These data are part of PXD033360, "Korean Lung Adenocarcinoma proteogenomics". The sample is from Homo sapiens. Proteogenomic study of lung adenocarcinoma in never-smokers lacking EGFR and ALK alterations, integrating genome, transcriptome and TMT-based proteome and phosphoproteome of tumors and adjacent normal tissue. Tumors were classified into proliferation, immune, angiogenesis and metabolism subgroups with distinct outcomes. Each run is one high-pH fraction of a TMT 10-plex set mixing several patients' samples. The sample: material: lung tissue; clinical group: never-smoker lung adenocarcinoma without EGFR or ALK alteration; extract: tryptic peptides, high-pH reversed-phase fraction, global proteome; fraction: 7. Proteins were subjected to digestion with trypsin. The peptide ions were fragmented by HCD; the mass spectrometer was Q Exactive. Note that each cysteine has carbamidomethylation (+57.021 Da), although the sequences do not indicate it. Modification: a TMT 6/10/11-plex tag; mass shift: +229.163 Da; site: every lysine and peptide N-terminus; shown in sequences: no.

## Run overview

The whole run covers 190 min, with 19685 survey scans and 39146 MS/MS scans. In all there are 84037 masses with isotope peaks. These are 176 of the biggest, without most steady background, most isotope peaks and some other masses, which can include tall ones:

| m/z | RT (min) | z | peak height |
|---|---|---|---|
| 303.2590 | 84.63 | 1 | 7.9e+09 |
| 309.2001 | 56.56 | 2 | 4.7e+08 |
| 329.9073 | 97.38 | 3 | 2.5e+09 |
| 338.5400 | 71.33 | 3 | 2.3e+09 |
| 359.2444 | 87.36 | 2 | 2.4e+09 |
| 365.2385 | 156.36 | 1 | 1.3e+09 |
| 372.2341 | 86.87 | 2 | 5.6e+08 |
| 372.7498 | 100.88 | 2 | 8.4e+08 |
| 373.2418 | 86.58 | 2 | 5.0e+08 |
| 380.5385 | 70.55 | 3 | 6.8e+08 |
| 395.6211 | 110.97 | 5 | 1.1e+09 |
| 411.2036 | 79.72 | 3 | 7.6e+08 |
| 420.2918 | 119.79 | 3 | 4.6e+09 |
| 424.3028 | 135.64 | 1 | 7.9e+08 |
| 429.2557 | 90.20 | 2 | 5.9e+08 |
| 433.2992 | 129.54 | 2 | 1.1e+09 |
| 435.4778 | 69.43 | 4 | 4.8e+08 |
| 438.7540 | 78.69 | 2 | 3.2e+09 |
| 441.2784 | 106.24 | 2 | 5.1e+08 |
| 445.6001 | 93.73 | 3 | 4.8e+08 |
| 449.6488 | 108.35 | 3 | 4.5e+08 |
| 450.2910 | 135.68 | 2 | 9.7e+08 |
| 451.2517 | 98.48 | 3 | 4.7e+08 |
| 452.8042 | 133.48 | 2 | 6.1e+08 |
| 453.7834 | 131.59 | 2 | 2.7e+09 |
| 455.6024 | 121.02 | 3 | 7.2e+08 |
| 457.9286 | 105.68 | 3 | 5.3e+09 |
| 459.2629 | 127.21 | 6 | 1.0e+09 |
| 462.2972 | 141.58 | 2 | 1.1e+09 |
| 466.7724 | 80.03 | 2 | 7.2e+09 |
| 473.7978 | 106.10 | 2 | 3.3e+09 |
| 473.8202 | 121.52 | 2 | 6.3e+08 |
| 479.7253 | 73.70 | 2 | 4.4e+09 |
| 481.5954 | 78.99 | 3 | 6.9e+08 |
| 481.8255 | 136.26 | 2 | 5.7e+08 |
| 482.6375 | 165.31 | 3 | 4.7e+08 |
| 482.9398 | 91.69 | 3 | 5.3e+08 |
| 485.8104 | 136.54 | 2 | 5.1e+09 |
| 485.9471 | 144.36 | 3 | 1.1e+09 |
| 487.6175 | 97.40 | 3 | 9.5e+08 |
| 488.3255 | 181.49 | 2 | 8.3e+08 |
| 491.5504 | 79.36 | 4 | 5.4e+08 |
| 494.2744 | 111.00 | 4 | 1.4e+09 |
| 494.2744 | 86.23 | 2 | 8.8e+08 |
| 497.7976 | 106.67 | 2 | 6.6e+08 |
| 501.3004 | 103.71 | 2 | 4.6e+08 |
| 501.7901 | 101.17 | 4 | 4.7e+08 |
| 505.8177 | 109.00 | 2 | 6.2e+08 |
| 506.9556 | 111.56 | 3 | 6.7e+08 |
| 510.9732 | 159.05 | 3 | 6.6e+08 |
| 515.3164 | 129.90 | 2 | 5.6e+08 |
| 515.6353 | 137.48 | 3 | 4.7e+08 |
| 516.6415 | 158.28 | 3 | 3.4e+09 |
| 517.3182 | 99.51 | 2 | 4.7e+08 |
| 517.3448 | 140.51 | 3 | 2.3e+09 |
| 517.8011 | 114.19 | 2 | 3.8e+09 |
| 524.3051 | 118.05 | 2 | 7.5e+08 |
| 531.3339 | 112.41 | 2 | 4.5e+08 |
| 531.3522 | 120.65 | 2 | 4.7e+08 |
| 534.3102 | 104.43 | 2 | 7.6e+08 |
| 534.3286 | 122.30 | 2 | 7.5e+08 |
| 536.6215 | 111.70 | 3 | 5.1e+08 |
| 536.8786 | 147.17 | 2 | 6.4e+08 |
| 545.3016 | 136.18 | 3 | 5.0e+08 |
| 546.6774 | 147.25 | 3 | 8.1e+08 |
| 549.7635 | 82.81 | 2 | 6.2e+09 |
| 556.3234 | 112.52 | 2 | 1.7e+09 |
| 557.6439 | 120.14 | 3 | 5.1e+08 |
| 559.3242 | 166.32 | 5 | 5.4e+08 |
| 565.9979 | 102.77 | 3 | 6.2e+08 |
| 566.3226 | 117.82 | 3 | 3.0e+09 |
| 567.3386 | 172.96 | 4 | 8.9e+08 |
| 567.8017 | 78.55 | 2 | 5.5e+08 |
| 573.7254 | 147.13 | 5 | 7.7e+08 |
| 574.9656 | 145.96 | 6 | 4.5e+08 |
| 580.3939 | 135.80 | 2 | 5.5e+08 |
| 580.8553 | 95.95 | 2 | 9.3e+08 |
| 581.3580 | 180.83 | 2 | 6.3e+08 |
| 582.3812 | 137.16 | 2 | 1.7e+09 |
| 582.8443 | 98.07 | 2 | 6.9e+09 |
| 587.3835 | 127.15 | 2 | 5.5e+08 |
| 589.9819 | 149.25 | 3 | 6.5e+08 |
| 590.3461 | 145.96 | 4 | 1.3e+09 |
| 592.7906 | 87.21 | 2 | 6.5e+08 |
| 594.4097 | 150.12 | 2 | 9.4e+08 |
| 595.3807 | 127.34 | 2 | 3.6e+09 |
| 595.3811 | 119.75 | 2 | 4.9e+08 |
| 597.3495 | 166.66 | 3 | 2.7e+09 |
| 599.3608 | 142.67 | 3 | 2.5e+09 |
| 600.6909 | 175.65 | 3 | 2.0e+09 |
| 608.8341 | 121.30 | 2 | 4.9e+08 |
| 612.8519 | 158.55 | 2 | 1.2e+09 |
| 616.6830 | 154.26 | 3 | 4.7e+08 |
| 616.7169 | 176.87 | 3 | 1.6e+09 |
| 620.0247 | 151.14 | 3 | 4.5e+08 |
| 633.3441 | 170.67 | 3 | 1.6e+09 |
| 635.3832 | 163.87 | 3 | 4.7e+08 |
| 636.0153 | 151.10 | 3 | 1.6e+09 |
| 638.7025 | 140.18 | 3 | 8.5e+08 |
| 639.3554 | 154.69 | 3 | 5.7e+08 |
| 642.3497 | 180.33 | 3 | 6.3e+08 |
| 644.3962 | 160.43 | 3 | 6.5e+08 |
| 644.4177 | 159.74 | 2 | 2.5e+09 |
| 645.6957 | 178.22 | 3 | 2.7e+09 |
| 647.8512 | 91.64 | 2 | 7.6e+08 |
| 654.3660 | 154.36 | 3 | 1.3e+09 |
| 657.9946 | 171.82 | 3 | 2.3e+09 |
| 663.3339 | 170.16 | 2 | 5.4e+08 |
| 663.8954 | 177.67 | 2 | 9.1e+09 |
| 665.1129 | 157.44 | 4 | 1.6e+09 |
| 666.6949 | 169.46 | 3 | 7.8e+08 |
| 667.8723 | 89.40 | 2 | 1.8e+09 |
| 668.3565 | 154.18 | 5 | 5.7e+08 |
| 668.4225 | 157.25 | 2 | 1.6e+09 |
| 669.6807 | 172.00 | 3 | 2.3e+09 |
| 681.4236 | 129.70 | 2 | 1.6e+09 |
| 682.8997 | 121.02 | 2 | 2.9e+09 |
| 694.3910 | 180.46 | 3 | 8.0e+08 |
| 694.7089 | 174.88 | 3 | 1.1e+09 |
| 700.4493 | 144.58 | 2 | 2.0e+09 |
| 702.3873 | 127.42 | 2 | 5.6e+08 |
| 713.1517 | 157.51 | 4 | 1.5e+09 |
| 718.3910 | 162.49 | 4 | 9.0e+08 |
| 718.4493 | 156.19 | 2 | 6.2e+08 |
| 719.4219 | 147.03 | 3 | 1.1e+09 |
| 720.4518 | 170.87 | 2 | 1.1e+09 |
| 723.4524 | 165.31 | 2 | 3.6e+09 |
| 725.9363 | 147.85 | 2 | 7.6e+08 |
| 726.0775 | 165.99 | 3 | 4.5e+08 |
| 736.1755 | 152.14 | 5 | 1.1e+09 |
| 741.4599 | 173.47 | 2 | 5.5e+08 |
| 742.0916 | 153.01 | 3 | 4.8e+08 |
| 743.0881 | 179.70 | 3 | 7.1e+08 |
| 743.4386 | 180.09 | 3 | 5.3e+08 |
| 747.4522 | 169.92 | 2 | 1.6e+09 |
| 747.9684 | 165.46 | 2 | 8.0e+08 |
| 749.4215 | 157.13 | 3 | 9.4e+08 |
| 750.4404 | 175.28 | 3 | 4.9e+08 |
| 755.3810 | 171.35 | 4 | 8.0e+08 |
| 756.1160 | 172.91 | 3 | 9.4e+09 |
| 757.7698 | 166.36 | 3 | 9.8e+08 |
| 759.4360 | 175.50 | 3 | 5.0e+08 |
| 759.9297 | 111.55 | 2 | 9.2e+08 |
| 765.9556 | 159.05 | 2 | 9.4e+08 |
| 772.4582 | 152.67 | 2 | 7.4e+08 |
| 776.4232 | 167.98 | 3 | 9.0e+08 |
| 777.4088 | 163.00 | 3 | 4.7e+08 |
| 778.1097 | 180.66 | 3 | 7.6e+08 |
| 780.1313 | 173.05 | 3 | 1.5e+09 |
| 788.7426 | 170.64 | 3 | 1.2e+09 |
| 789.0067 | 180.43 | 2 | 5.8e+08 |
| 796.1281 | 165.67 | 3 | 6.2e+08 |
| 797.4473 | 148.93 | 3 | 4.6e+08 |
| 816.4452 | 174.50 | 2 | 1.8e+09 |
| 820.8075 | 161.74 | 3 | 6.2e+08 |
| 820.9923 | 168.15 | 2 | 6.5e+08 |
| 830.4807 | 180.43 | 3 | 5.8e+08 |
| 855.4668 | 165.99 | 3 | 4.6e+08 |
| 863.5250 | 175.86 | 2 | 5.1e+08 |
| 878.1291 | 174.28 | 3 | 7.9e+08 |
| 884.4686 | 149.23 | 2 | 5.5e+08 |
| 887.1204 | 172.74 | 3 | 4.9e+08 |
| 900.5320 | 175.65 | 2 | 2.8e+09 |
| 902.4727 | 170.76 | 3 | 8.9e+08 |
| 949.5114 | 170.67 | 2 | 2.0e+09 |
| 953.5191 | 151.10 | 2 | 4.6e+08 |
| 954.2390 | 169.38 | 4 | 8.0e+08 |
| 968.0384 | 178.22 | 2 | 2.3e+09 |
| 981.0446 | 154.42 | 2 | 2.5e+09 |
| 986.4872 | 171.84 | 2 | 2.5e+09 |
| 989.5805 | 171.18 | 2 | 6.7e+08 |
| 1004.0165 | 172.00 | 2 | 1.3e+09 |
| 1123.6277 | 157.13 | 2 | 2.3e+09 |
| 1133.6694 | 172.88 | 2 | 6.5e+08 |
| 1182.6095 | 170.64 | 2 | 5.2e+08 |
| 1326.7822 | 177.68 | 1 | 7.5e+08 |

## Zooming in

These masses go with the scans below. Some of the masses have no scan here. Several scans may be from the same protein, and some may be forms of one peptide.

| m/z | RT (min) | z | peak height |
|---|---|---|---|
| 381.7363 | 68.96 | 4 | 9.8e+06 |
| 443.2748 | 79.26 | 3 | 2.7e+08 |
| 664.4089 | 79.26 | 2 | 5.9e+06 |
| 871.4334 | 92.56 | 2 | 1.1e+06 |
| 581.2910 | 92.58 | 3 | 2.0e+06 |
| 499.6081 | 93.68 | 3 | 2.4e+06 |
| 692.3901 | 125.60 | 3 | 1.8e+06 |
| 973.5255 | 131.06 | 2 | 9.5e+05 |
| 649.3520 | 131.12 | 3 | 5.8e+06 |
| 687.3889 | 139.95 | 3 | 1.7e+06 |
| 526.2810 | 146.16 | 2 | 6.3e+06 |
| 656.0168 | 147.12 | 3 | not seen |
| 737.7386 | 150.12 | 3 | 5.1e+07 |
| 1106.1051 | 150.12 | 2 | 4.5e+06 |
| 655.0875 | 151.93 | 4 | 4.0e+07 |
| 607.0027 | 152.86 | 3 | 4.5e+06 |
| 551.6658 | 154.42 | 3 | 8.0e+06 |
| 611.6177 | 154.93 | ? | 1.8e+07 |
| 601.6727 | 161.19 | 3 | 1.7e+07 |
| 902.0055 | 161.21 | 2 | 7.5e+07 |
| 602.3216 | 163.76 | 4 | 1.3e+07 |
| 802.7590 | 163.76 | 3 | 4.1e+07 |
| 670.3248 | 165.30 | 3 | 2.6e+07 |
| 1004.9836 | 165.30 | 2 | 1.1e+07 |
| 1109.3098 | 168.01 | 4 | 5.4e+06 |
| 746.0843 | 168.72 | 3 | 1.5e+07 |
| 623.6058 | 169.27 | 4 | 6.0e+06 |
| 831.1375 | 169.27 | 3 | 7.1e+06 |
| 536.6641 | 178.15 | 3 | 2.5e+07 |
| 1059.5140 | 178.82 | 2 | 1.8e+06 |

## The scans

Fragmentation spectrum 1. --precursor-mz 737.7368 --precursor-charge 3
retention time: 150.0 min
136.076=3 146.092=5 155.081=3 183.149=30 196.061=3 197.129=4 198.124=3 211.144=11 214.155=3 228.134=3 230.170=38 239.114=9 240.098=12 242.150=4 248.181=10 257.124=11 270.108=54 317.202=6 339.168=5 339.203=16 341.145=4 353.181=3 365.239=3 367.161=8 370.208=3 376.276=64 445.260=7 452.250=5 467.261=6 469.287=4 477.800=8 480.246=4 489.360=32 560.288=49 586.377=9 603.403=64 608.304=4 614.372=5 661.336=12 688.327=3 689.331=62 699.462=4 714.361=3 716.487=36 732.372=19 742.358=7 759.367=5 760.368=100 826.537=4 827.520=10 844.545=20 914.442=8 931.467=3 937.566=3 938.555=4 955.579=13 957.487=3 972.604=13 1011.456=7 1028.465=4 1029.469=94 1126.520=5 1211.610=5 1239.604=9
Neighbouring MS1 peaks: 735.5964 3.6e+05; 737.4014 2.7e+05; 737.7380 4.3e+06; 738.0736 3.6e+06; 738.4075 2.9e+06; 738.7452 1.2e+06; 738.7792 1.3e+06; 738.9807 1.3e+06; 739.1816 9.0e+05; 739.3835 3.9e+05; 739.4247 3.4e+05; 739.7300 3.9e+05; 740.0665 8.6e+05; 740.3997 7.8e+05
Leading candidate: SQDEAPGDPIQQLNLK - confident, 99%
Peaks accounted for: {"int PG": 155.081, "int PI-CO": 183.149, "int PI": 211.144, "int IQ-CO": 214.155, "int LN": 228.134, "cleaved tag": 230.170, "int IQ": 242.150, "int QQ": 257.124, "int PGD": 270.108, "b1": 317.202, "int PIQ": 339.203, "int APGD": 341.145, "int PGDP": 367.161, "int IQQ": 370.208, "y1": 376.276, "b2": 445.260, "int PIQQ": 467.261, "int PGDPI": 480.246, "y2": 489.360, "b3": 560.288, "y3-NH3": 586.377, "y3": 603.403, "int PGDPIQ": 608.304, "a4": 661.336, "b4": 689.331, "y4-NH3": 699.462, "y4": 716.487, "a5": 732.372, "b5-H2O": 742.358, "b5": 760.368, "y5-NH3": 827.520, "y5": 844.545, "b7": 914.442, "y6-NH3": 955.579, "y6": 972.604, "b8-H2O": 1011.456, "b8": 1029.469, "b9": 1126.520, "a10": 1211.610, "b10": 1239.604}

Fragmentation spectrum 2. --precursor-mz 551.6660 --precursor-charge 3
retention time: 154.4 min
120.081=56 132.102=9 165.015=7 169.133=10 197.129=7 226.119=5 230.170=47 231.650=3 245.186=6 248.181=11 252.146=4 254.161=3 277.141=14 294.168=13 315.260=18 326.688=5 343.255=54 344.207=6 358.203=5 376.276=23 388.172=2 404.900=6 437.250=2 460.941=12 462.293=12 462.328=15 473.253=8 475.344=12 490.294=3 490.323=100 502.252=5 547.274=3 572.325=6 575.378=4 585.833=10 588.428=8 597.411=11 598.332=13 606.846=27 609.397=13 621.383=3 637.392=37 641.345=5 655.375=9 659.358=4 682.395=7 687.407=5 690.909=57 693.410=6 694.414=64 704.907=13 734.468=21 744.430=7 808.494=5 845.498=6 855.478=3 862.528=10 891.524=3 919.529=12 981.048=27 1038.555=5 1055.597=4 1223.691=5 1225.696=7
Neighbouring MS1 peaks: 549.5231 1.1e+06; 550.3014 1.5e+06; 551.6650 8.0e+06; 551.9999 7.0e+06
Leading candidate: LFFGPQHRPVIL - confident, 99%
Peaks accounted for: {"immonium F": 120.081, "y1": 132.102, "int PV-CO": 169.133, "int PV": 197.129, "int PQ": 226.119, "cleaved tag": 230.170, "y2": 245.186, "int RP": 254.161, "int HR": 294.168, "a1": 315.260, "b1": 343.255, "a2": 462.328, "b2": 490.323, "y5": 597.411, "b8-NH3++": 598.332, "b8++": 606.846, "a3": 609.397, "b3": 637.392, "b9++": 655.375, "b4": 694.414, "b10++": 704.907, "y6": 734.468, "y7-NH3": 845.498, "y7": 862.528, "a6": 891.524, "b6": 919.529}

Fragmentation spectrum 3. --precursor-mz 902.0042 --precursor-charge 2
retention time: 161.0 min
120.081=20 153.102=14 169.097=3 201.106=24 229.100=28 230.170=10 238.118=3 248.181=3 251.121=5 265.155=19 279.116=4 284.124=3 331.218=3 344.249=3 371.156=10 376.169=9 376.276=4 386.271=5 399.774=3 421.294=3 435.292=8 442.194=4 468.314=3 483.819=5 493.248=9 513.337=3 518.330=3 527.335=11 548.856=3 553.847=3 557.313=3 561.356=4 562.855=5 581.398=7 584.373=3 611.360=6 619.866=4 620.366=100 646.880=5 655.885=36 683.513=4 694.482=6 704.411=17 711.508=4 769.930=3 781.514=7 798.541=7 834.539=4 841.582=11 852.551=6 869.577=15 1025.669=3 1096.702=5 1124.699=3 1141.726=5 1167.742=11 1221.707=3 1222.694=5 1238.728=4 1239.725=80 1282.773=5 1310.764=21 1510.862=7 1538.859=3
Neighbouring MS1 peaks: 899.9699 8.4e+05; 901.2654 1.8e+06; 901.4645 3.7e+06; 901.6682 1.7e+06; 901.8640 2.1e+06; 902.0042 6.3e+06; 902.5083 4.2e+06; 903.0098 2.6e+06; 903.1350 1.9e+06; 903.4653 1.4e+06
Leading candidate: RVIISAPSADAPMFV - confident, 99%
Peaks accounted for: {"immonium F": 120.081, "int AP": 169.097, "int PM-CO": 201.106, "int PM": 229.100, "cleaved tag": 230.170, "int MF-CO": 251.121, "y2": 265.155, "int MF": 279.116, "int DAP": 284.124, "int PSAD": 371.156, "int PMF": 376.169, "b1": 386.271, "int PSADA": 442.194, "b2-NH3": 468.314, "b7++": 483.819, "y4": 493.248, "b8-H2O++": 518.330, "b8++": 527.335, "b9-H2O++": 553.847, "b9++": 562.855, "b3-NH3": 581.398, "b10-H2O++": 611.360, "b10++": 620.366, "b11-H2O++": 646.880, "b11++": 655.885, "a4": 683.513, "b4-NH3": 694.482, "b12++": 704.411, "b4": 711.508, "b13++": 769.930, "b5-NH3": 781.514, "b5": 798.541, "a6": 841.582, "b6-NH3": 852.551, "b6": 869.577, "a9": 1096.702, "b9": 1124.699, "b10-H2O": 1221.707, "b10-NH3": 1222.694, "b10": 1239.725, "a11": 1282.773, "b11": 1310.764, "a13": 1510.862, "b13": 1538.859}

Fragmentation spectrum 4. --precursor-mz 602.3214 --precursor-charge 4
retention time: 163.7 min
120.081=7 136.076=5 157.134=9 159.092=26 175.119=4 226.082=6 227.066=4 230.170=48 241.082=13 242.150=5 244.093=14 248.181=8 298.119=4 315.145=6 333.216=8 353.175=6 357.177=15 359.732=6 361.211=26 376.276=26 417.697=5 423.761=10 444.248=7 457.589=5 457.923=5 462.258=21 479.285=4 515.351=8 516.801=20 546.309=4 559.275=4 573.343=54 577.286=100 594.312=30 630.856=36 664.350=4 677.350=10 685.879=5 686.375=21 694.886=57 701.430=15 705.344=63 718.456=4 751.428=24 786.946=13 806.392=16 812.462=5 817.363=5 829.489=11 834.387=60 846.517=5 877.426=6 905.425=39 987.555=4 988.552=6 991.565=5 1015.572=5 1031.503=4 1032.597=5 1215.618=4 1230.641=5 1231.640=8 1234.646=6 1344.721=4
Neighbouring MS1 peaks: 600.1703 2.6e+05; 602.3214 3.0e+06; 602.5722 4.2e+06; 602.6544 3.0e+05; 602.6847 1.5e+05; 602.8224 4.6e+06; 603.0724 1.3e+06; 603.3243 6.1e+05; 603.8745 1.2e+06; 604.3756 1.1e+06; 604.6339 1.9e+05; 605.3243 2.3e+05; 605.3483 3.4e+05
Leading candidate: MTDQEAIQDLWQWRK - confident, 99%
Peaks accounted for: {"immonium W": 159.092, "cleaved tag": 230.170, "int IQ": 242.150, "int DQ": 244.093, "int WQ": 315.145, "a1": 333.216, "int IQD": 357.177, "y3++": 359.732, "b1": 361.211, "y1": 376.276, "y4++": 423.761, "b2-H2O": 444.248, "b2": 462.258, "y2-NH3": 515.351, "y5++": 516.801, "b3-H2O": 559.275, "y6++": 573.343, "b3": 577.286, "y7++": 630.856, "a4": 677.350, "y8-H2O++": 685.879, "y8-NH3++": 686.375, "y8++": 694.886, "y3-NH3": 701.430, "b4": 705.344, "y3": 718.456, "y9++": 751.428, "y10++": 786.946, "a5": 806.392, "b5-NH3": 817.363, "y4-NH3": 829.489, "b5": 834.387, "y4": 846.517, "a6": 877.426, "b6": 905.425, "y5-NH3": 1015.572, "y5": 1032.597}

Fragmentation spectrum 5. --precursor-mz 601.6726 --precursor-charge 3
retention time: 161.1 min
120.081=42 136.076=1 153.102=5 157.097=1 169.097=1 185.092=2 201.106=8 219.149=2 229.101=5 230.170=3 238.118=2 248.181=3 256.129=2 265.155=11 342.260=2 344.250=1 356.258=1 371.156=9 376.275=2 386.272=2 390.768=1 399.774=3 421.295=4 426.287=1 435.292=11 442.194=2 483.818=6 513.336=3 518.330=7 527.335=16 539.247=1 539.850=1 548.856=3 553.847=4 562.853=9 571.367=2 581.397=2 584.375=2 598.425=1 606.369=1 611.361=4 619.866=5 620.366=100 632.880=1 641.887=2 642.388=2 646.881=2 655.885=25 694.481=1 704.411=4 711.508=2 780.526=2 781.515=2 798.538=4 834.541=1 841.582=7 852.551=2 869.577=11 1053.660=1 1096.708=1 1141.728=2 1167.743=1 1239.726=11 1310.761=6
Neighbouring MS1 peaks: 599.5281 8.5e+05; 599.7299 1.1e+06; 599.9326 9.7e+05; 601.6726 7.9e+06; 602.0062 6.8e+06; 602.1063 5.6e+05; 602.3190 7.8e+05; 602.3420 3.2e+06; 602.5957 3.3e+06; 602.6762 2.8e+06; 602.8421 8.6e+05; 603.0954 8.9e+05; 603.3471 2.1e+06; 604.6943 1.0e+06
Same neutral mass as scan 3, at another charge and at about the same time. Shared peaks include that scan's b8++, b9++, b10, b10++, b11, b11++, b12++ and y2.
Leading candidate: RVIISAPSADAPMFV - confident, 99%
Peaks accounted for: {"immonium F": 120.081, "int PS-CO": 157.097, "int AP": 169.097, "int PS": 185.092, "int PM-CO": 201.106, "int PM": 229.101, "cleaved tag": 230.170, "int SAP-H2O": 238.118, "int SAP": 256.129, "y2": 265.155, "b4++": 356.258, "int PSAD": 371.156, "b1": 386.272, "b5-H2O++": 390.768, "b5++": 399.774, "b6-H2O++": 426.287, "b6++": 435.292, "int PSADA": 442.194, "b7++": 483.818, "b8-H2O++": 518.330, "b8++": 527.335, "int PSADAP": 539.247, "b9-H2O++": 553.847, "b9++": 562.853, "b3-NH3": 581.397, "b3": 598.425, "b10-H2O++": 611.361, "b10++": 620.366, "b11-H2O++": 646.881, "b11++": 655.885, "b4-NH3": 694.481, "b12++": 704.411, "b4": 711.508, "b5-H2O": 780.526, "b5-NH3": 781.515, "b5": 798.538, "a6": 841.582, "b6-NH3": 852.551, "b6": 869.577, "b8": 1053.660, "b10": 1239.726, "b11": 1310.761}

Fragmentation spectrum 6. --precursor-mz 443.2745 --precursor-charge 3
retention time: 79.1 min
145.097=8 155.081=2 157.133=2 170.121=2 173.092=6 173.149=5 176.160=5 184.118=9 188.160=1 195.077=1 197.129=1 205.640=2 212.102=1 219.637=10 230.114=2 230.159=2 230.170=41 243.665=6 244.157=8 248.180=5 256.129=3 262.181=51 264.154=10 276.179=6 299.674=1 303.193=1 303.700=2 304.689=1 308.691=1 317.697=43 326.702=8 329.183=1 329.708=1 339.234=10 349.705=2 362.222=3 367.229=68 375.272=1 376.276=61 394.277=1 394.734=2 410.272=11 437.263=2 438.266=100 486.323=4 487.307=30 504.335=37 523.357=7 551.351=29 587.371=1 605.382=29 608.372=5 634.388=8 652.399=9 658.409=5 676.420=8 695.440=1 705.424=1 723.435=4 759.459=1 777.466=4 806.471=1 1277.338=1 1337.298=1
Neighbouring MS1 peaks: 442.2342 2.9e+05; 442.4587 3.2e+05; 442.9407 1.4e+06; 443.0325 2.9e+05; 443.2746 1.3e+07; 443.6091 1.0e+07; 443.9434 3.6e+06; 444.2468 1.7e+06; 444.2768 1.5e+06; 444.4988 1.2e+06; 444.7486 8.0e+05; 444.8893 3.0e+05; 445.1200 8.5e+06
Leading candidate: HAITATQK - confident, 99%
Peaks accounted for: {"int TA-CO": 145.097, "int TA-H2O": 155.081, "int TA": 173.092, "b1++": 184.118, "int TQ-H2O": 212.102, "b2++": 219.637, "int TQ": 230.114, "cleaved tag": 230.170, "y2-NH3++": 244.157, "b3++": 276.179, "y3++": 303.193, "b4-H2O++": 317.697, "b4++": 326.702, "y4-H2O++": 329.708, "a1": 339.234, "b5++": 362.222, "b1": 367.229, "y1": 376.276, "a2": 410.272, "b2": 438.266, "y2-H2O": 486.323, "y2-NH3": 487.307, "y2": 504.335, "a3": 523.357, "b3": 551.351, "y3-H2O": 587.371, "y3": 605.382, "b4-H2O": 634.388, "b4": 652.399, "y4-H2O": 658.409, "y4": 676.420, "a5": 695.440, "b5-H2O": 705.424, "b5": 723.435, "y5-H2O": 759.459, "y5": 777.466, "b6-H2O": 806.471}

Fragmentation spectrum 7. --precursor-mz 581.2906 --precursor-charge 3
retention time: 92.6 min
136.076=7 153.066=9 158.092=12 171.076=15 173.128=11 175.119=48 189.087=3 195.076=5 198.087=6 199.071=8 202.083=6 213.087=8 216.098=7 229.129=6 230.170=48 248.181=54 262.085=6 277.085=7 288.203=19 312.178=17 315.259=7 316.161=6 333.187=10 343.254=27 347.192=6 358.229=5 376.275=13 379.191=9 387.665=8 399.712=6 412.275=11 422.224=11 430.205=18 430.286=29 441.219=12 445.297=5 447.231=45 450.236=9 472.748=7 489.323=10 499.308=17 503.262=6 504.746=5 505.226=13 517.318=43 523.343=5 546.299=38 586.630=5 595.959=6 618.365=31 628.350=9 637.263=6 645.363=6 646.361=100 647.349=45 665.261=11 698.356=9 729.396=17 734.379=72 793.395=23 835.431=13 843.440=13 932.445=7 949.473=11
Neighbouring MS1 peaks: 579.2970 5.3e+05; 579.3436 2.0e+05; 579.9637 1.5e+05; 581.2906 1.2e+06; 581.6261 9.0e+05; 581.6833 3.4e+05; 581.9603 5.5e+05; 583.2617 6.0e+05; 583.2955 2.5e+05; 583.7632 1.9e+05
Leading candidate: LSSEM[Oxidation]NTSTVNSAR - confident, 99%
Peaks accounted for: {"y1-NH3": 158.092, "int TS-H2O": 171.076, "y1": 175.119, "int TS": 189.087, "int NT-H2O": 198.087, "int NS": 202.083, "int NT": 216.098, "y2-NH3": 229.129, "cleaved tag": 230.170, "int M[Oxidation]N": 262.085, "int EM[Oxidation]": 277.085, "a1": 315.259, "y3-NH3": 316.161, "y3": 333.187, "b1": 343.254, "b2-H2O": 412.275, "y4-NH3": 430.205, "b2": 430.286, "y4": 447.231, "a3": 489.323, "b3-H2O": 499.308, "b3": 517.318, "y5": 546.299, "a4": 618.365, "b4-H2O": 628.350, "b4": 646.361, "y6": 647.349, "b5-CH4SO": 729.396, "y7": 734.379, "b5": 793.395, "y8": 835.431, "b6-CH4SO": 843.440, "y9-NH3": 932.445, "y9": 949.473}

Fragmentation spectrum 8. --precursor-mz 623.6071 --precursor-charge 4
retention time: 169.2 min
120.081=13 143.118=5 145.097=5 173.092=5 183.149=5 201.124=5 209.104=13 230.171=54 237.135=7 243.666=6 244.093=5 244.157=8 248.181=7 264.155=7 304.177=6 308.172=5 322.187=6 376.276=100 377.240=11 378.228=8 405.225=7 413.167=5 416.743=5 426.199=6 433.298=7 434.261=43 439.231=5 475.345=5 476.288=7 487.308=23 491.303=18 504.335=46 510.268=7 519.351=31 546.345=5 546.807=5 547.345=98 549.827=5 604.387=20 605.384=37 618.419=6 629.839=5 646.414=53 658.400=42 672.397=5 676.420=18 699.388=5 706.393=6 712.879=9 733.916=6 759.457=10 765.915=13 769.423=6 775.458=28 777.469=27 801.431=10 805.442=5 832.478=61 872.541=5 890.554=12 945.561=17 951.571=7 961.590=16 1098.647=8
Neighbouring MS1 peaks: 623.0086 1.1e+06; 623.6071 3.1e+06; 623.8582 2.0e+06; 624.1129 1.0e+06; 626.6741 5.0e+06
Against scan 6, the neutral mass is about 1163.60 Da heavier. Recurring here: that scan's y1, y2, y3, y4 and y5. Shifted by that mass, divided by the ion's charge: that scan's b1++ to 765.915 (b12++ here), b2++ to 801.431 (b13++ here).
Leading candidate: FGIVEGLM[Oxidation]TTVHAITATQK - confident, 99%
Peaks accounted for: {"immonium F": 120.081, "int TA-CO": 145.097, "int TA": 173.092, "int TV": 201.124, "int HA": 209.104, "cleaved tag": 230.171, "int VH": 237.135, "y2-NH3++": 244.157, "int VHA": 308.172, "int HAI": 322.187, "y1": 376.276, "b1": 377.240, "b2": 434.261, "int TTVH": 439.231, "y2-NH3": 487.308, "y2": 504.335, "a3": 519.351, "b3": 547.345, "y8++": 549.827, "y3": 605.384, "a4": 618.419, "b4": 646.414, "y4": 676.420, "y5-H2O": 759.457, "b12++": 765.915, "b5": 775.458, "y5": 777.469, "b13++": 801.431, "b6": 832.478, "y6-H2O": 872.541, "y6": 890.554, "b7": 945.561, "y7": 961.590, "y8": 1098.647}

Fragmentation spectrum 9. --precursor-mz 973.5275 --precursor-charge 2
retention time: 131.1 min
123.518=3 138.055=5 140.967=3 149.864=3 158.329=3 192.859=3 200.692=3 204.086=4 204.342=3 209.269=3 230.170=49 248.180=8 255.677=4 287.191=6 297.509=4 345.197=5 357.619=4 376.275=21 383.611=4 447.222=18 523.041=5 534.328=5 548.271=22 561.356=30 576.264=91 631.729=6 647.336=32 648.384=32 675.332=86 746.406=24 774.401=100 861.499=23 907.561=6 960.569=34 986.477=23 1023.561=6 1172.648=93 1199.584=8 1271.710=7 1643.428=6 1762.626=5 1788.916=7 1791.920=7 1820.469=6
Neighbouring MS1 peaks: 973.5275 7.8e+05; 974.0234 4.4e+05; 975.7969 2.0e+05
Leading candidate: GCEVVPDVNVSGQK - confident, 99%
Peaks accounted for: {"cleaved tag": 230.170, "b1": 287.191, "y1": 376.275, "b2": 447.222, "a3": 548.271, "y3": 561.356, "b3": 576.264, "a4": 647.336, "y4": 648.384, "b4": 675.332, "a5": 746.406, "b5": 774.401, "y6": 861.499, "y7": 960.569, "b7": 986.477, "y9": 1172.648, "b9": 1199.584, "y10": 1271.710}

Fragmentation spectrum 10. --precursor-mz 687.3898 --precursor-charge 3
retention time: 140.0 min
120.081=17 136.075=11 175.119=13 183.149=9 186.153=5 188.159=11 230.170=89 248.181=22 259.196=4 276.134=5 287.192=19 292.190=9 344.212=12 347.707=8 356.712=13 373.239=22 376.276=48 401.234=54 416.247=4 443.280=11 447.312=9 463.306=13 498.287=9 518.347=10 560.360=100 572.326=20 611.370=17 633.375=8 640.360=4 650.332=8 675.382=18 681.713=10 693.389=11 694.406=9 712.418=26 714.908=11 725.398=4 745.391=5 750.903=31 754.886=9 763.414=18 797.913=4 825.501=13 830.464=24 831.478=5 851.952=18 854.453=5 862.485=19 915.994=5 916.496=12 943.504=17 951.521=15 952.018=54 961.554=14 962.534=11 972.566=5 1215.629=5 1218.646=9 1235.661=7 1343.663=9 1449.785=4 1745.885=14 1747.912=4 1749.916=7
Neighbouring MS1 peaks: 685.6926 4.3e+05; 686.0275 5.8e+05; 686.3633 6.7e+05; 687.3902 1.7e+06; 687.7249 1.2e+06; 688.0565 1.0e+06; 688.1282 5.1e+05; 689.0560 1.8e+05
Leading candidate: GNPITIFQERDPSK - confident, 99%
Peaks accounted for: {"immonium F": 120.081, "cleaved tag": 230.170, "a1": 259.196, "int FQ": 276.134, "b1": 287.192, "a2": 373.239, "y1": 376.276, "b2": 401.234, "y5++": 416.247, "y2": 463.306, "b3": 498.287, "y3": 560.360, "b4": 611.370, "y4": 675.382, "p-NH3+++": 681.713, "b10++": 693.389, "b5-H2O": 694.406, "b5": 712.418, "y10++": 725.398, "b11++": 750.903, "b6": 825.501, "y12++": 830.464, "y6-NH3": 943.504, "b7": 972.566, "y8": 1235.661, "y10": 1449.785}

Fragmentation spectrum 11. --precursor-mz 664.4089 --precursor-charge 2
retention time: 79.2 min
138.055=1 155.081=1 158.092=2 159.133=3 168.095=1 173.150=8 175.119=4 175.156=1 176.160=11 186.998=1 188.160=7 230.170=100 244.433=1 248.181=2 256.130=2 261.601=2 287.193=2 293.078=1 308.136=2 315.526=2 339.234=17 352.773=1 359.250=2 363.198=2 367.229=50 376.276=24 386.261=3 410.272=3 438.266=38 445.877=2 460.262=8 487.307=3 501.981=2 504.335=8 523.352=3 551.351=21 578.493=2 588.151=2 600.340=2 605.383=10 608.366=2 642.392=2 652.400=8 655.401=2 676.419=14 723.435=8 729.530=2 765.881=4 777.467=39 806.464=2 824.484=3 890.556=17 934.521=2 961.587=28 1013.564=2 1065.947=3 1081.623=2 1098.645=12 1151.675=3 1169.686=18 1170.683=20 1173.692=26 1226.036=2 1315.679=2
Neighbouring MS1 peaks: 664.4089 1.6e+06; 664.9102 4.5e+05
Same neutral mass as scan 6, in a different charge state and at about the same time. Shared peaks include that scan's b3, b4, b5, y1, y2, y3, y4 and y5.
Leading candidate: HAITATQK - confident, 99%
Peaks accounted for: {"cleaved tag": 230.170, "a1": 339.234, "y1-NH3": 359.250, "b1": 367.229, "y1": 376.276, "a2": 410.272, "b2": 438.266, "y2-NH3": 487.307, "y2": 504.335, "a3": 523.352, "b3": 551.351, "y3": 605.383, "b4": 652.400, "p-H2O++": 655.401, "y4": 676.419, "b5": 723.435, "y5": 777.467, "b6": 824.484, "y6": 890.556, "y7": 961.587}

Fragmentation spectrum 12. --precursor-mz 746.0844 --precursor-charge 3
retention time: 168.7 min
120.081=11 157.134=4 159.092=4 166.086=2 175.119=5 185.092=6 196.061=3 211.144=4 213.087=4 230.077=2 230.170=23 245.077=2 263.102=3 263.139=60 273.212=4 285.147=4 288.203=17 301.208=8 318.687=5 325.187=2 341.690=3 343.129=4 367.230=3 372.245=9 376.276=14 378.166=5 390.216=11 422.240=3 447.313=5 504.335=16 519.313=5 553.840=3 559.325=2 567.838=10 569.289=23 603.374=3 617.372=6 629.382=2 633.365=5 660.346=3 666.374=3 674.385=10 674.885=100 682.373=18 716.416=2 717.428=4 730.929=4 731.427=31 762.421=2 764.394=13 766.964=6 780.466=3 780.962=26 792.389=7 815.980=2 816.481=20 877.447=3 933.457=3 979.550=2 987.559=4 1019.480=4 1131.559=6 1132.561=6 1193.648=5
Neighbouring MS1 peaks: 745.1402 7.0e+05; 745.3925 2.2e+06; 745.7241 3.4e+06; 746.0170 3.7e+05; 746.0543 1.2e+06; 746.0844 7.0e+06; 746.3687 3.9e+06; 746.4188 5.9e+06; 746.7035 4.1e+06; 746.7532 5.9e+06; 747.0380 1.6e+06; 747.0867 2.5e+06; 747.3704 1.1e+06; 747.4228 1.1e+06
Leading candidate: AAFNSGKVDIVAINDPF - confident, 99%
Peaks accounted for: {"immonium F": 120.081, "y1": 166.086, "int DP-CO": 185.092, "int DP": 213.087, "int ND": 230.077, "cleaved tag": 230.170, "y2": 263.139, "a1": 273.212, "b1": 301.208, "b2": 372.245, "y3": 378.166, "b3": 519.313, "b7-NH3++": 559.325, "b7++": 567.838, "b8++": 617.372, "int GKVD": 629.382, "b9-NH3++": 666.374, "b9++": 674.885, "b10++": 731.427, "b11++": 780.962, "b12++": 816.481, "b15++": 987.559}

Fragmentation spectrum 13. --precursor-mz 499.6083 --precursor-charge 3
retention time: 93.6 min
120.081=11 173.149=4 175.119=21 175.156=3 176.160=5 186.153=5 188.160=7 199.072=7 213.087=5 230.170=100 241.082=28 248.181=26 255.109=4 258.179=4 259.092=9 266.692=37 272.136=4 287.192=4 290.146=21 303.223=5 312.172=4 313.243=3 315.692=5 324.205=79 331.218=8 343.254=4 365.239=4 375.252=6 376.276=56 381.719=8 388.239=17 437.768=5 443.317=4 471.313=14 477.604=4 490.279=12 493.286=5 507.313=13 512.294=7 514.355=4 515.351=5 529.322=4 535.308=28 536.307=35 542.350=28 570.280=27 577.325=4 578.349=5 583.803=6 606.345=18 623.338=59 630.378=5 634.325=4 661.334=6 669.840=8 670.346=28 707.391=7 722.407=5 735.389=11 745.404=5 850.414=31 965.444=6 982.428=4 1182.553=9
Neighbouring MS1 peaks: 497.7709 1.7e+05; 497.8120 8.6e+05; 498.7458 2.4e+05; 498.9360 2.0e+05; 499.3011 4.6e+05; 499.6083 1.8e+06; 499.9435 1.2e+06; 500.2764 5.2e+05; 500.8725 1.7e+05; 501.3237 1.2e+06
Leading candidate: TGFAEDDRK - confident, 99%
Peaks accounted for: {"immonium F": 120.081, "cleaved tag": 230.170, "y2-NH3++": 258.179, "y2++": 266.692, "a1": 303.223, "y3-NH3++": 315.692, "y3++": 324.205, "b1": 331.218, "y1": 376.276, "y4++": 381.719, "b2": 388.239, "a3": 507.313, "y2-NH3": 515.351, "b3": 535.308, "a4": 578.349, "y8++": 583.803, "b4": 606.345, "y3-NH3": 630.378, "a5": 707.391, "b5": 735.389, "y4-NH3": 745.404, "b6": 850.414, "b7": 965.444}

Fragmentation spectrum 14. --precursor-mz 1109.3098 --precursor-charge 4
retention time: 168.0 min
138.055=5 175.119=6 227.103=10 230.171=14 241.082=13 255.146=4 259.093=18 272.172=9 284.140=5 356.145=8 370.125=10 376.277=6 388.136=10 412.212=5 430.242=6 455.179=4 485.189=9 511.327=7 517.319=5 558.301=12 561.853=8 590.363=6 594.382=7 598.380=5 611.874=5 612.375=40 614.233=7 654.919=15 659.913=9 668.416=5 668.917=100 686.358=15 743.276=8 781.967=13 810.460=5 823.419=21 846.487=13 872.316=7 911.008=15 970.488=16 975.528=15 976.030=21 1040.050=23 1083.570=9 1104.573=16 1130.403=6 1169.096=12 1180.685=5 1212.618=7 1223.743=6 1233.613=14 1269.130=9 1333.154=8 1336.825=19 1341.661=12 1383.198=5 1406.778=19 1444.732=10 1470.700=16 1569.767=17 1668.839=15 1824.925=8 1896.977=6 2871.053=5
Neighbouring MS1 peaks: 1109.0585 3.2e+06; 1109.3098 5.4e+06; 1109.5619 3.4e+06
Leading candidate: STVFKTTIPEEEEEEEEAAGVVVEEELFHQQGTPR picked at isotope +2 - confident, 99%
Peaks accounted for: {"y1": 175.119, "int PE": 227.103, "cleaved tag": 230.171, "int EE-H2O": 241.082, "y2-NH3": 255.146, "int EE": 259.093, "y2": 272.172, "int PEE": 356.145, "int EEE-H2O": 370.125, "int EEE": 388.136, "y7++": 412.212, "y4": 430.242, "int PEEE": 485.189, "b5++": 511.327, "b3": 517.319, "y5": 558.301, "b6++": 561.853, "b7++": 612.375, "int PEEEE": 614.233, "b8-H2O++": 659.913, "b8++": 668.917, "y6": 686.358, "int PEEEEE": 743.276, "b10++": 781.967, "y7": 823.419, "b11++": 846.487, "b12++": 911.008, "y8": 970.488, "b13++": 975.528, "b13++ 13C": 976.030, "b14++": 1040.050, "y9": 1083.570, "b15++": 1104.573, "b16++": 1169.096, "y10": 1212.618, "b7": 1223.743, "b17++": 1233.613, "b18++": 1269.130, "b20++": 1333.154, "b8": 1336.825, "y11": 1341.661, "y12": 1470.700, "y13": 1569.767, "y14": 1668.839, "y16": 1824.925}

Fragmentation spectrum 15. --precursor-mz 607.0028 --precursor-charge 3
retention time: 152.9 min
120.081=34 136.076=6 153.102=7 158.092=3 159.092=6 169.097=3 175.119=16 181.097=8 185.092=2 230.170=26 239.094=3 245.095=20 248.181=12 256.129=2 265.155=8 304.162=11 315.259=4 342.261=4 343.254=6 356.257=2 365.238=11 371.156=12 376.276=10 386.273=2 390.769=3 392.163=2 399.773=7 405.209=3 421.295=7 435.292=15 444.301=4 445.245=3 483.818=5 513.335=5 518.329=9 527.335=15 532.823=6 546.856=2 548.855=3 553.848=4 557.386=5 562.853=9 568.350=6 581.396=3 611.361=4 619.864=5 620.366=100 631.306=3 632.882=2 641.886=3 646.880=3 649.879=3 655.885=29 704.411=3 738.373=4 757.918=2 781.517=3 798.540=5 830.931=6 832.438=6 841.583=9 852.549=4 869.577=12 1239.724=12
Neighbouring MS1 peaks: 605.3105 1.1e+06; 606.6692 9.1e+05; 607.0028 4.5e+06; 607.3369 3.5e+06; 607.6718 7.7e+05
Against scan 5, this peptide measures about 15.99 Da heavier. The peaks in common include scan 5's b7++, b8++, b9++, b10, b10++, b11++, b12++ and y2.
Leading candidate: RVIISAPSADAPM[Oxidation]FV - fairly confident, 95%
Peaks accounted for: {"immonium F": 120.081, "int AP": 169.097, "int PS": 185.092, "cleaved tag": 230.170, "int PM[Oxidation]": 245.095, "int SAP": 256.129, "y2": 265.155, "b4++": 356.257, "int PSAD": 371.156, "b1": 386.273, "b5-H2O++": 390.769, "int PM[Oxidation]F": 392.163, "b5++": 399.773, "b6++": 435.292, "y4-CH4SO": 445.245, "b7++": 483.818, "b8-H2O++": 518.329, "b8++": 527.335, "b9-H2O++": 553.848, "b9++": 562.853, "b3-NH3": 581.396, "b10-H2O++": 611.361, "b10++": 620.366, "y6-CH4SO": 631.306, "b11-H2O++": 646.880, "b11++": 655.885, "b12++": 704.411, "b5-NH3": 781.517, "b5": 798.540, "a6": 841.583, "b6-NH3": 852.549, "b6": 869.577, "b10": 1239.724}

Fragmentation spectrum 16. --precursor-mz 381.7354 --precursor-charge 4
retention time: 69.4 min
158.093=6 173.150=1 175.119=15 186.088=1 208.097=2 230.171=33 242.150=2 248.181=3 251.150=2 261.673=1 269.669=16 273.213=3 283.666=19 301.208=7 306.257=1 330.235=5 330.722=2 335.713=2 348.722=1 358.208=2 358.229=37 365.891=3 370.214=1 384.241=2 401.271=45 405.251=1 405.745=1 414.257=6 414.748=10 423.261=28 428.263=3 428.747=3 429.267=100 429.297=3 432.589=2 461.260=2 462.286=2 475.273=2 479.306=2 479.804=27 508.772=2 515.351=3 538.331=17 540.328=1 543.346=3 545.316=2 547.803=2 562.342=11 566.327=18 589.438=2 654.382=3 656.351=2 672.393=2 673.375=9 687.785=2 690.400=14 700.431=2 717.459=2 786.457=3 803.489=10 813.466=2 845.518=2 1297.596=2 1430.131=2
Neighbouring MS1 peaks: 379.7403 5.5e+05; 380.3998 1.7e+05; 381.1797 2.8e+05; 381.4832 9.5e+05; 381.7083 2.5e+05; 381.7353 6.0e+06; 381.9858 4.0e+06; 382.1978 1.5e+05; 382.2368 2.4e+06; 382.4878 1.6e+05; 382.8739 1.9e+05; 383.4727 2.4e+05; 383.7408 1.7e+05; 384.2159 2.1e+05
Leading candidate: AGAHLQGGAKR - confident, 99%
Peaks accounted for: {"y1-NH3": 158.093, "y1": 175.119, "int QG": 186.088, "cleaved tag": 230.171, "int LQ": 242.150, "int HL": 251.150, "a1": 273.213, "b4++": 283.666, "b1": 301.208, "a2": 330.235, "y4++": 330.722, "b2": 358.229, "y8+++": 365.891, "a3": 401.271, "y6-NH3++": 414.748, "y6++": 423.261, "b3": 429.267, "b8++": 461.260, "y7++": 479.804, "y2-NH3": 515.351, "a4": 538.331, "int GGAK": 543.346, "b4": 566.327, "y5-NH3": 700.431, "y5": 717.459, "y6": 845.518}

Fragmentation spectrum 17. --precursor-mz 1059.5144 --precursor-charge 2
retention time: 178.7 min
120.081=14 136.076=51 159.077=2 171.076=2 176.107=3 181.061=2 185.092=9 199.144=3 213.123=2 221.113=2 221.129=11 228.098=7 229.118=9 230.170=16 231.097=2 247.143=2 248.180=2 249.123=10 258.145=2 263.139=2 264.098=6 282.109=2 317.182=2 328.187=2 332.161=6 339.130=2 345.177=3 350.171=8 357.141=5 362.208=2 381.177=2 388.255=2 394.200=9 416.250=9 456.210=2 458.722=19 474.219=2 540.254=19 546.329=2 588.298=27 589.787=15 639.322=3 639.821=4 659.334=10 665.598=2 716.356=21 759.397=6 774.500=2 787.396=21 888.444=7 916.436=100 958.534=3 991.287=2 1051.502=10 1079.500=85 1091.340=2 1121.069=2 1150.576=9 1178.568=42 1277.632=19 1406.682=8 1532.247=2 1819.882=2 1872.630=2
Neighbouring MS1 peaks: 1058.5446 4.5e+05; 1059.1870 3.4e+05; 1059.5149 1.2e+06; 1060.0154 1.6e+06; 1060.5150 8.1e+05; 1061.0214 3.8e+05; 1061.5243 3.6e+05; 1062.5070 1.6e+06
Leading candidate: WGDAGAEYVVESTGVFTT - confident, 99%
Peaks accounted for: {"immonium F": 120.081, "immonium Y": 136.076, "int TG": 159.077, "int VV": 199.144, "y2": 221.113, "int FT-CO": 221.129, "int VE": 229.118, "cleaved tag": 230.170, "int VF": 247.143, "int FT": 249.123, "int TGV": 258.145, "int YV": 263.139, "int VVE": 328.187, "int STGV": 345.177, "y3-H2O": 350.171, "int YVV": 362.208, "a1": 388.255, "b1": 416.250, "b3": 588.298, "b4": 659.334, "b5": 716.356, "a6": 759.397, "b6": 787.396, "a7": 888.444, "b7": 916.436, "a8": 1051.502, "b8": 1079.500, "a9": 1150.576, "b9": 1178.568, "b10": 1277.632, "b11": 1406.682}

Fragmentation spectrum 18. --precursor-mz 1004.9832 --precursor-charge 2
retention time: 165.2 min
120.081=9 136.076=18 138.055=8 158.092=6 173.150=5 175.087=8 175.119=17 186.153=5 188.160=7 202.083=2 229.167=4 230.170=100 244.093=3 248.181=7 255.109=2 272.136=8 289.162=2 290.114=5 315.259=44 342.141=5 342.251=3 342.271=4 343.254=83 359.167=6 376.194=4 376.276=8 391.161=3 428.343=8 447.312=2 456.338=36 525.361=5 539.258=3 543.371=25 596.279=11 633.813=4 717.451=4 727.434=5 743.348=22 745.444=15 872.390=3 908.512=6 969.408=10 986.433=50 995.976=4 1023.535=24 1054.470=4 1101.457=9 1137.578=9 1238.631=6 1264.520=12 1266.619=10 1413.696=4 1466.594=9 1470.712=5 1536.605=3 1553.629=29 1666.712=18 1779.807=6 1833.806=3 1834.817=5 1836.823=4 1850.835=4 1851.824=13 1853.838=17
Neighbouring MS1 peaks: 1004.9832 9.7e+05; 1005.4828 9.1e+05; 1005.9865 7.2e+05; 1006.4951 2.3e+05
Leading candidate: LISW[Oxidation]YDNEFGYSNR - fairly confident, 90%
Peaks accounted for: {"immonium F": 120.081, "immonium Y": 136.076, "y1-NH3": 158.092, "y1": 175.119, "int SN": 202.083, "cleaved tag": 230.170, "int NE": 244.093, "y2-NH3": 272.136, "y2": 289.162, "int SW[Oxidation]": 290.114, "a1": 315.259, "b1": 343.254, "y3-NH3": 359.167, "y3": 376.194, "int NEF": 391.161, "a2": 428.343, "b2": 456.338, "b3-H2O": 525.361, "y4": 539.258, "b3": 543.371, "y5": 596.279, "a4": 717.451, "b4-H2O": 727.434, "y6": 743.348, "b4": 745.444, "y7": 872.390, "b5": 908.512, "y8-NH3": 969.408, "y8": 986.433, "p-H2O++": 995.976, "b6": 1023.535, "y9": 1101.457, "b7": 1137.578, "a8": 1238.631, "y10": 1264.520, "b8": 1266.619, "b9": 1413.696, "y11": 1466.594, "b10": 1470.712, "y12-NH3": 1536.605, "y12": 1553.629, "y13": 1666.712}

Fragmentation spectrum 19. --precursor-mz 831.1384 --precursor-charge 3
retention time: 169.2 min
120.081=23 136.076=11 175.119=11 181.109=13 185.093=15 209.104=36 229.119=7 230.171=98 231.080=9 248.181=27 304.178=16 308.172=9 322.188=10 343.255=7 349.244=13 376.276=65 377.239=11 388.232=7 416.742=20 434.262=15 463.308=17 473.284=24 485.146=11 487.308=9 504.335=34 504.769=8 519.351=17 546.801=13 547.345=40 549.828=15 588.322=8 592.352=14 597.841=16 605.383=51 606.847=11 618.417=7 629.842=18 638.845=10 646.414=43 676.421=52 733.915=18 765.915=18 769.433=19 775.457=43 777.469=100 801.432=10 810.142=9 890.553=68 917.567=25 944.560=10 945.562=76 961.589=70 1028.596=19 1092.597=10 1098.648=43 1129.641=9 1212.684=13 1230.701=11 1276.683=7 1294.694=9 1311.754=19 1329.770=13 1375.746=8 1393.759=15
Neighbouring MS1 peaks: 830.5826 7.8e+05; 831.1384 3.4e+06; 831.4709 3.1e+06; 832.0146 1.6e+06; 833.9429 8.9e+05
The same neutral mass as scan 8, at another charge and at about the same time. The peaks in common include that scan's y2, y3, y4, y5, y6, y7, y8 and y8++.
Leading candidate: FGIVEGLM[Oxidation]TTVHAITATQK - confident, 99%
Peaks accounted for: {"immonium F": 120.081, "int HA-CO": 181.109, "int HA": 209.104, "int VE": 229.119, "cleaved tag": 230.171, "int VHA": 308.172, "int HAI": 322.188, "a1": 349.244, "y1": 376.276, "b1": 377.239, "b2": 434.262, "y2-NH3": 487.308, "y2": 504.335, "a3": 519.351, "b3": 547.345, "y8++": 549.828, "y3": 605.383, "a4": 618.417, "b4": 646.414, "y4": 676.421, "b12++": 765.915, "b5": 775.457, "y5": 777.469, "b13++": 801.432, "y6": 890.553, "a7": 917.567, "y7-NH3": 944.560, "b7": 945.562, "y7": 961.589, "b8-CH4SO": 1028.596, "b8": 1092.597, "y8": 1098.648, "b9-CH4SO": 1129.641, "b10-CH4SO": 1230.701, "b10-H2O": 1276.683, "b10": 1294.694, "b11-CH4SO": 1329.770, "b11-H2O": 1375.746, "b11": 1393.759}

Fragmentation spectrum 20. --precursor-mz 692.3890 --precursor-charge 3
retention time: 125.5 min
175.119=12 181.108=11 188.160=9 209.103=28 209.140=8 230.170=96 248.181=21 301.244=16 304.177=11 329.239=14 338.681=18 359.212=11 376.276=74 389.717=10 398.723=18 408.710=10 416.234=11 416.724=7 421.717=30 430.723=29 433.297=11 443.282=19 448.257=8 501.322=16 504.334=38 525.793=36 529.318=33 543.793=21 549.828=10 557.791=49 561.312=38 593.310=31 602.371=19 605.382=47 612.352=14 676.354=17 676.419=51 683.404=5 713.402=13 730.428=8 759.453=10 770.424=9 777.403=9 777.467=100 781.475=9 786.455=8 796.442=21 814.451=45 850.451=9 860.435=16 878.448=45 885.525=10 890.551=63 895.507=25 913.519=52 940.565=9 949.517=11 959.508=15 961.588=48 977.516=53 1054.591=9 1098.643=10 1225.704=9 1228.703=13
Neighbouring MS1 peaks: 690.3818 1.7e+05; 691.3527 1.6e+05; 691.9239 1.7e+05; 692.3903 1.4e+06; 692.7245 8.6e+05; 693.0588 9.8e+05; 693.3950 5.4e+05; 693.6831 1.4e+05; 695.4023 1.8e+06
Relative to scan 19, the neutral mass is about 416.25 Da lighter. Recurring here: that scan's y2, y3, y4, y5, y6, y7, y8 and y8++. Moved by the same mass: scan 19's b5 to 359.212 (b1 here), b7 to 529.318 (b3 here), b8 to 676.354 (b4 here), b10 to 878.448 (b6 here), b11 to 977.516 (b7 here).
Leading candidate: EGLM[Oxidation]TTVHAITATQK - confident, 99%
Peaks accounted for: {"int HA-CO": 181.108, "int HA": 209.103, "cleaved tag": 230.170, "b1": 359.212, "y1": 376.276, "b2": 416.234, "a3": 501.322, "y2": 504.334, "b3": 529.318, "y8++": 549.828, "b8++": 557.791, "b9++": 593.310, "y3": 605.382, "b4-CH4SO": 612.352, "b4": 676.354, "y4": 676.419, "b5-CH4SO": 713.402, "y5-H2O": 759.453, "b5": 777.403, "y5": 777.467, "b6-CH4SO": 814.451, "b14++": 850.451, "b6-H2O": 860.435, "b6": 878.448, "y6": 890.551, "b7-CH4SO": 913.519, "a7": 949.517, "b7-H2O": 959.508, "y7": 961.588, "b7": 977.516, "y8": 1098.643}

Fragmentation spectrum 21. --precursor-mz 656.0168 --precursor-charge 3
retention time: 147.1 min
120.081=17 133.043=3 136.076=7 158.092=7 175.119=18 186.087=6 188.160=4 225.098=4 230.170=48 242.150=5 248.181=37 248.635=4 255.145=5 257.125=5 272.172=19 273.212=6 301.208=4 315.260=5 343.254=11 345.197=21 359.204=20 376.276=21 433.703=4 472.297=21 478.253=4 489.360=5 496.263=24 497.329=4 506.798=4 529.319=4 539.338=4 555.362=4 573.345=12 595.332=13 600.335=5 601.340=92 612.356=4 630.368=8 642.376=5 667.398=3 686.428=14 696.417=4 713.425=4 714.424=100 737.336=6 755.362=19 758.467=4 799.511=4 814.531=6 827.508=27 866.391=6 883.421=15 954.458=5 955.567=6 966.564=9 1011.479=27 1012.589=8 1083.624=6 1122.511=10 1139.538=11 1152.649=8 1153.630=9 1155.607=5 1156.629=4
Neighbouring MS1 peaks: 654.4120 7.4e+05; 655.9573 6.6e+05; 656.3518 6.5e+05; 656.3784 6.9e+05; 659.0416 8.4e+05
Leading candidate: LEELIQGAQCVHSPR - confident, 99%
Peaks accounted for: {"immonium C(cam)": 133.043, "y1-NH3": 158.092, "y1": 175.119, "int QG": 186.087, "int HS": 225.098, "cleaved tag": 230.170, "int IQ": 242.150, "y4++": 248.635, "y2-NH3": 255.145, "int QGA": 257.125, "y2": 272.172, "a1": 315.260, "b1": 343.254, "y3": 359.204, "y7-NH3++": 433.703, "b2": 472.297, "y4-H2O": 478.253, "y4": 496.263, "a3": 573.345, "y5": 595.332, "b3": 601.340, "a4": 686.428, "b4-H2O": 696.417, "b4": 714.424, "y6": 755.362, "a5": 799.511, "b5": 827.508, "y7-NH3": 866.391, "y7": 883.421, "y8": 954.458, "b6": 955.567, "y9": 1011.479, "b7": 1012.589, "b8": 1083.624, "y10-NH3": 1122.511, "y10": 1139.538}

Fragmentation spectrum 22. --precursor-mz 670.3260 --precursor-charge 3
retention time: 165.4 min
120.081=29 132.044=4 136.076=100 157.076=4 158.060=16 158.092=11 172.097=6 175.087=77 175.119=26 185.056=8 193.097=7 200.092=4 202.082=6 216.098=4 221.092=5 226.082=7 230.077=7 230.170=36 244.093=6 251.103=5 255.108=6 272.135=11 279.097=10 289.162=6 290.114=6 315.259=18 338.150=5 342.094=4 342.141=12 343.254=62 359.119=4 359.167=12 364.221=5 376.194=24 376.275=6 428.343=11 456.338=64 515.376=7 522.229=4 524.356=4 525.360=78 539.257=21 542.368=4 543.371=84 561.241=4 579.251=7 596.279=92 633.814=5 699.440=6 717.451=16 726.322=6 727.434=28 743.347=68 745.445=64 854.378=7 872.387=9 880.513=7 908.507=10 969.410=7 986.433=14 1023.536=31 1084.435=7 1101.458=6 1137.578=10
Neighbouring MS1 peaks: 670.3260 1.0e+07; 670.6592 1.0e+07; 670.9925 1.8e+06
The same neutral mass as scan 18, in a different charge state and at about the same time. The peaks in common include that scan's y2, y3, y4, y5, y6, y7, y8 and y9.
Leading candidate: LISW[Oxidation]YDNEFGYSNR - fairly confident, 90%
Peaks accounted for: {"immonium F": 120.081, "immonium Y": 136.076, "y1-NH3": 158.092, "y1": 175.119, "int GY-CO": 193.097, "int SN": 202.082, "int NE-CO": 216.098, "int GY": 221.092, "int NE-H2O": 226.082, "int DN": 230.077, "cleaved tag": 230.170, "int NE": 244.093, "int YS": 251.103, "y2-NH3": 272.135, "int YD": 279.097, "y2": 289.162, "int SW[Oxidation]": 290.114, "a1": 315.259, "b1": 343.254, "int DNE": 359.119, "y3-NH3": 359.167, "y3": 376.194, "a2": 428.343, "b2": 456.338, "a3": 515.376, "y4-NH3": 522.229, "b3-H2O": 525.360, "y4": 539.257, "b3": 543.371, "y5-NH3": 579.251, "y5": 596.279, "a4": 717.451, "y6-NH3": 726.322, "b4-H2O": 727.434, "y6": 743.347, "b4": 745.445, "y7-H2O": 854.378, "y7": 872.387, "a5": 880.513, "b5": 908.507, "y8-NH3": 969.410, "y8": 986.433, "b6": 1023.536, "y9-NH3": 1084.435, "y9": 1101.458, "b7": 1137.578}

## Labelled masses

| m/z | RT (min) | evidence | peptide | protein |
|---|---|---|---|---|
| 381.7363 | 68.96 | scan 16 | AGAHLQGGAKR | GAPDH |
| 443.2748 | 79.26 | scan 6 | HAITATQK | GAPDH |
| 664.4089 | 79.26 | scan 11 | HAITATQK | GAPDH |
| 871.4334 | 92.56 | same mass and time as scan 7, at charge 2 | LSSEM[Oxidation]NTSTVNSAR | LMNB1 |
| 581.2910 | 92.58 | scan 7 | LSSEM[Oxidation]NTSTVNSAR | LMNB1 |
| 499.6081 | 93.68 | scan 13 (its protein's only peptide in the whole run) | TGFAEDDRK | KIAA1671 (rests on one peptide) |
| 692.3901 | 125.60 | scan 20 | EGLM[Oxidation]TTVHAITATQK | GAPDH |
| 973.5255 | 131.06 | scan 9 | GCEVVPDVNVSGQK | FERMT3 |
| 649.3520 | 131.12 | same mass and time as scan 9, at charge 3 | GCEVVPDVNVSGQK | FERMT3 |
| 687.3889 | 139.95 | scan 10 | GNPITIFQERDPSK | GAPDH |
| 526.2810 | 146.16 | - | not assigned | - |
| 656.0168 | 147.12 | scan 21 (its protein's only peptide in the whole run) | LEELIQGAQCVHSPR | SKIC2 (rests on one peptide) |
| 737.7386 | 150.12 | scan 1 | SQDEAPGDPIQQLNLK | FERMT3 |
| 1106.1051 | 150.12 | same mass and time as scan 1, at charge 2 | SQDEAPGDPIQQLNLK | FERMT3 |
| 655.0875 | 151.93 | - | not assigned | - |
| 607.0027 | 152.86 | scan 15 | RVIISAPSADAPM[Oxidation]FV | GAPDH |
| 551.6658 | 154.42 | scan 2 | LFFGPQHRPVIL | FERMT3 |
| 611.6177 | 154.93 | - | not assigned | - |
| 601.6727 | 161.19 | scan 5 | RVIISAPSADAPMFV | GAPDH |
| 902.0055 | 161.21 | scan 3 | RVIISAPSADAPMFV | GAPDH |
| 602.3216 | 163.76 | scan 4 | MTDQEAIQDLWQWRK | NPM1 |
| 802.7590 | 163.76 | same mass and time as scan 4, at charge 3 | MTDQEAIQDLWQWRK | NPM1 |
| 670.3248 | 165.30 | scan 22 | LISW[Oxidation]YDNEFGYSNR | GAPDH |
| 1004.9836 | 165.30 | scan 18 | LISW[Oxidation]YDNEFGYSNR | GAPDH |
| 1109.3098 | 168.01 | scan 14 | STVFKTTIPEEEEEEEEAAGVVVEEELFHQQGTPR picked at isotope +2 | LMNB1 |
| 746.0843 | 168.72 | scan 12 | AAFNSGKVDIVAINDPF | GAPDH |
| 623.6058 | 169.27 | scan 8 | FGIVEGLM[Oxidation]TTVHAITATQK | GAPDH |
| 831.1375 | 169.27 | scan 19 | FGIVEGLM[Oxidation]TTVHAITATQK | GAPDH |
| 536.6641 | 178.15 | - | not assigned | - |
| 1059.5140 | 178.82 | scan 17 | WGDAGAEYVVESTGVFTT | GAPDH |

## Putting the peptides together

- Scans 1, 2 and 9: 3 peptides of Fermitin family homolog 3 (FERMT3, Q86UX7). These scans cover residues 91-102 and 390-419 of its 667 residues.
- Scans 3, 5, 6, 8, 10, 11, 12, 15, 16, 17, 18, 19, 20 and 22: 9 peptides of Glyceraldehyde-3-phosphate dehydrogenase (GAPDH, P04406). These scans cover residues 21-37, 71-84, 87-104, 108-132, 168-186 and 310-323 of its 335 residues.
- Scans 7 and 14: 2 peptides of Lamin-B1 (LMNB1, P20700). These scans cover residues 277-290 and 543-577 of its 586 residues.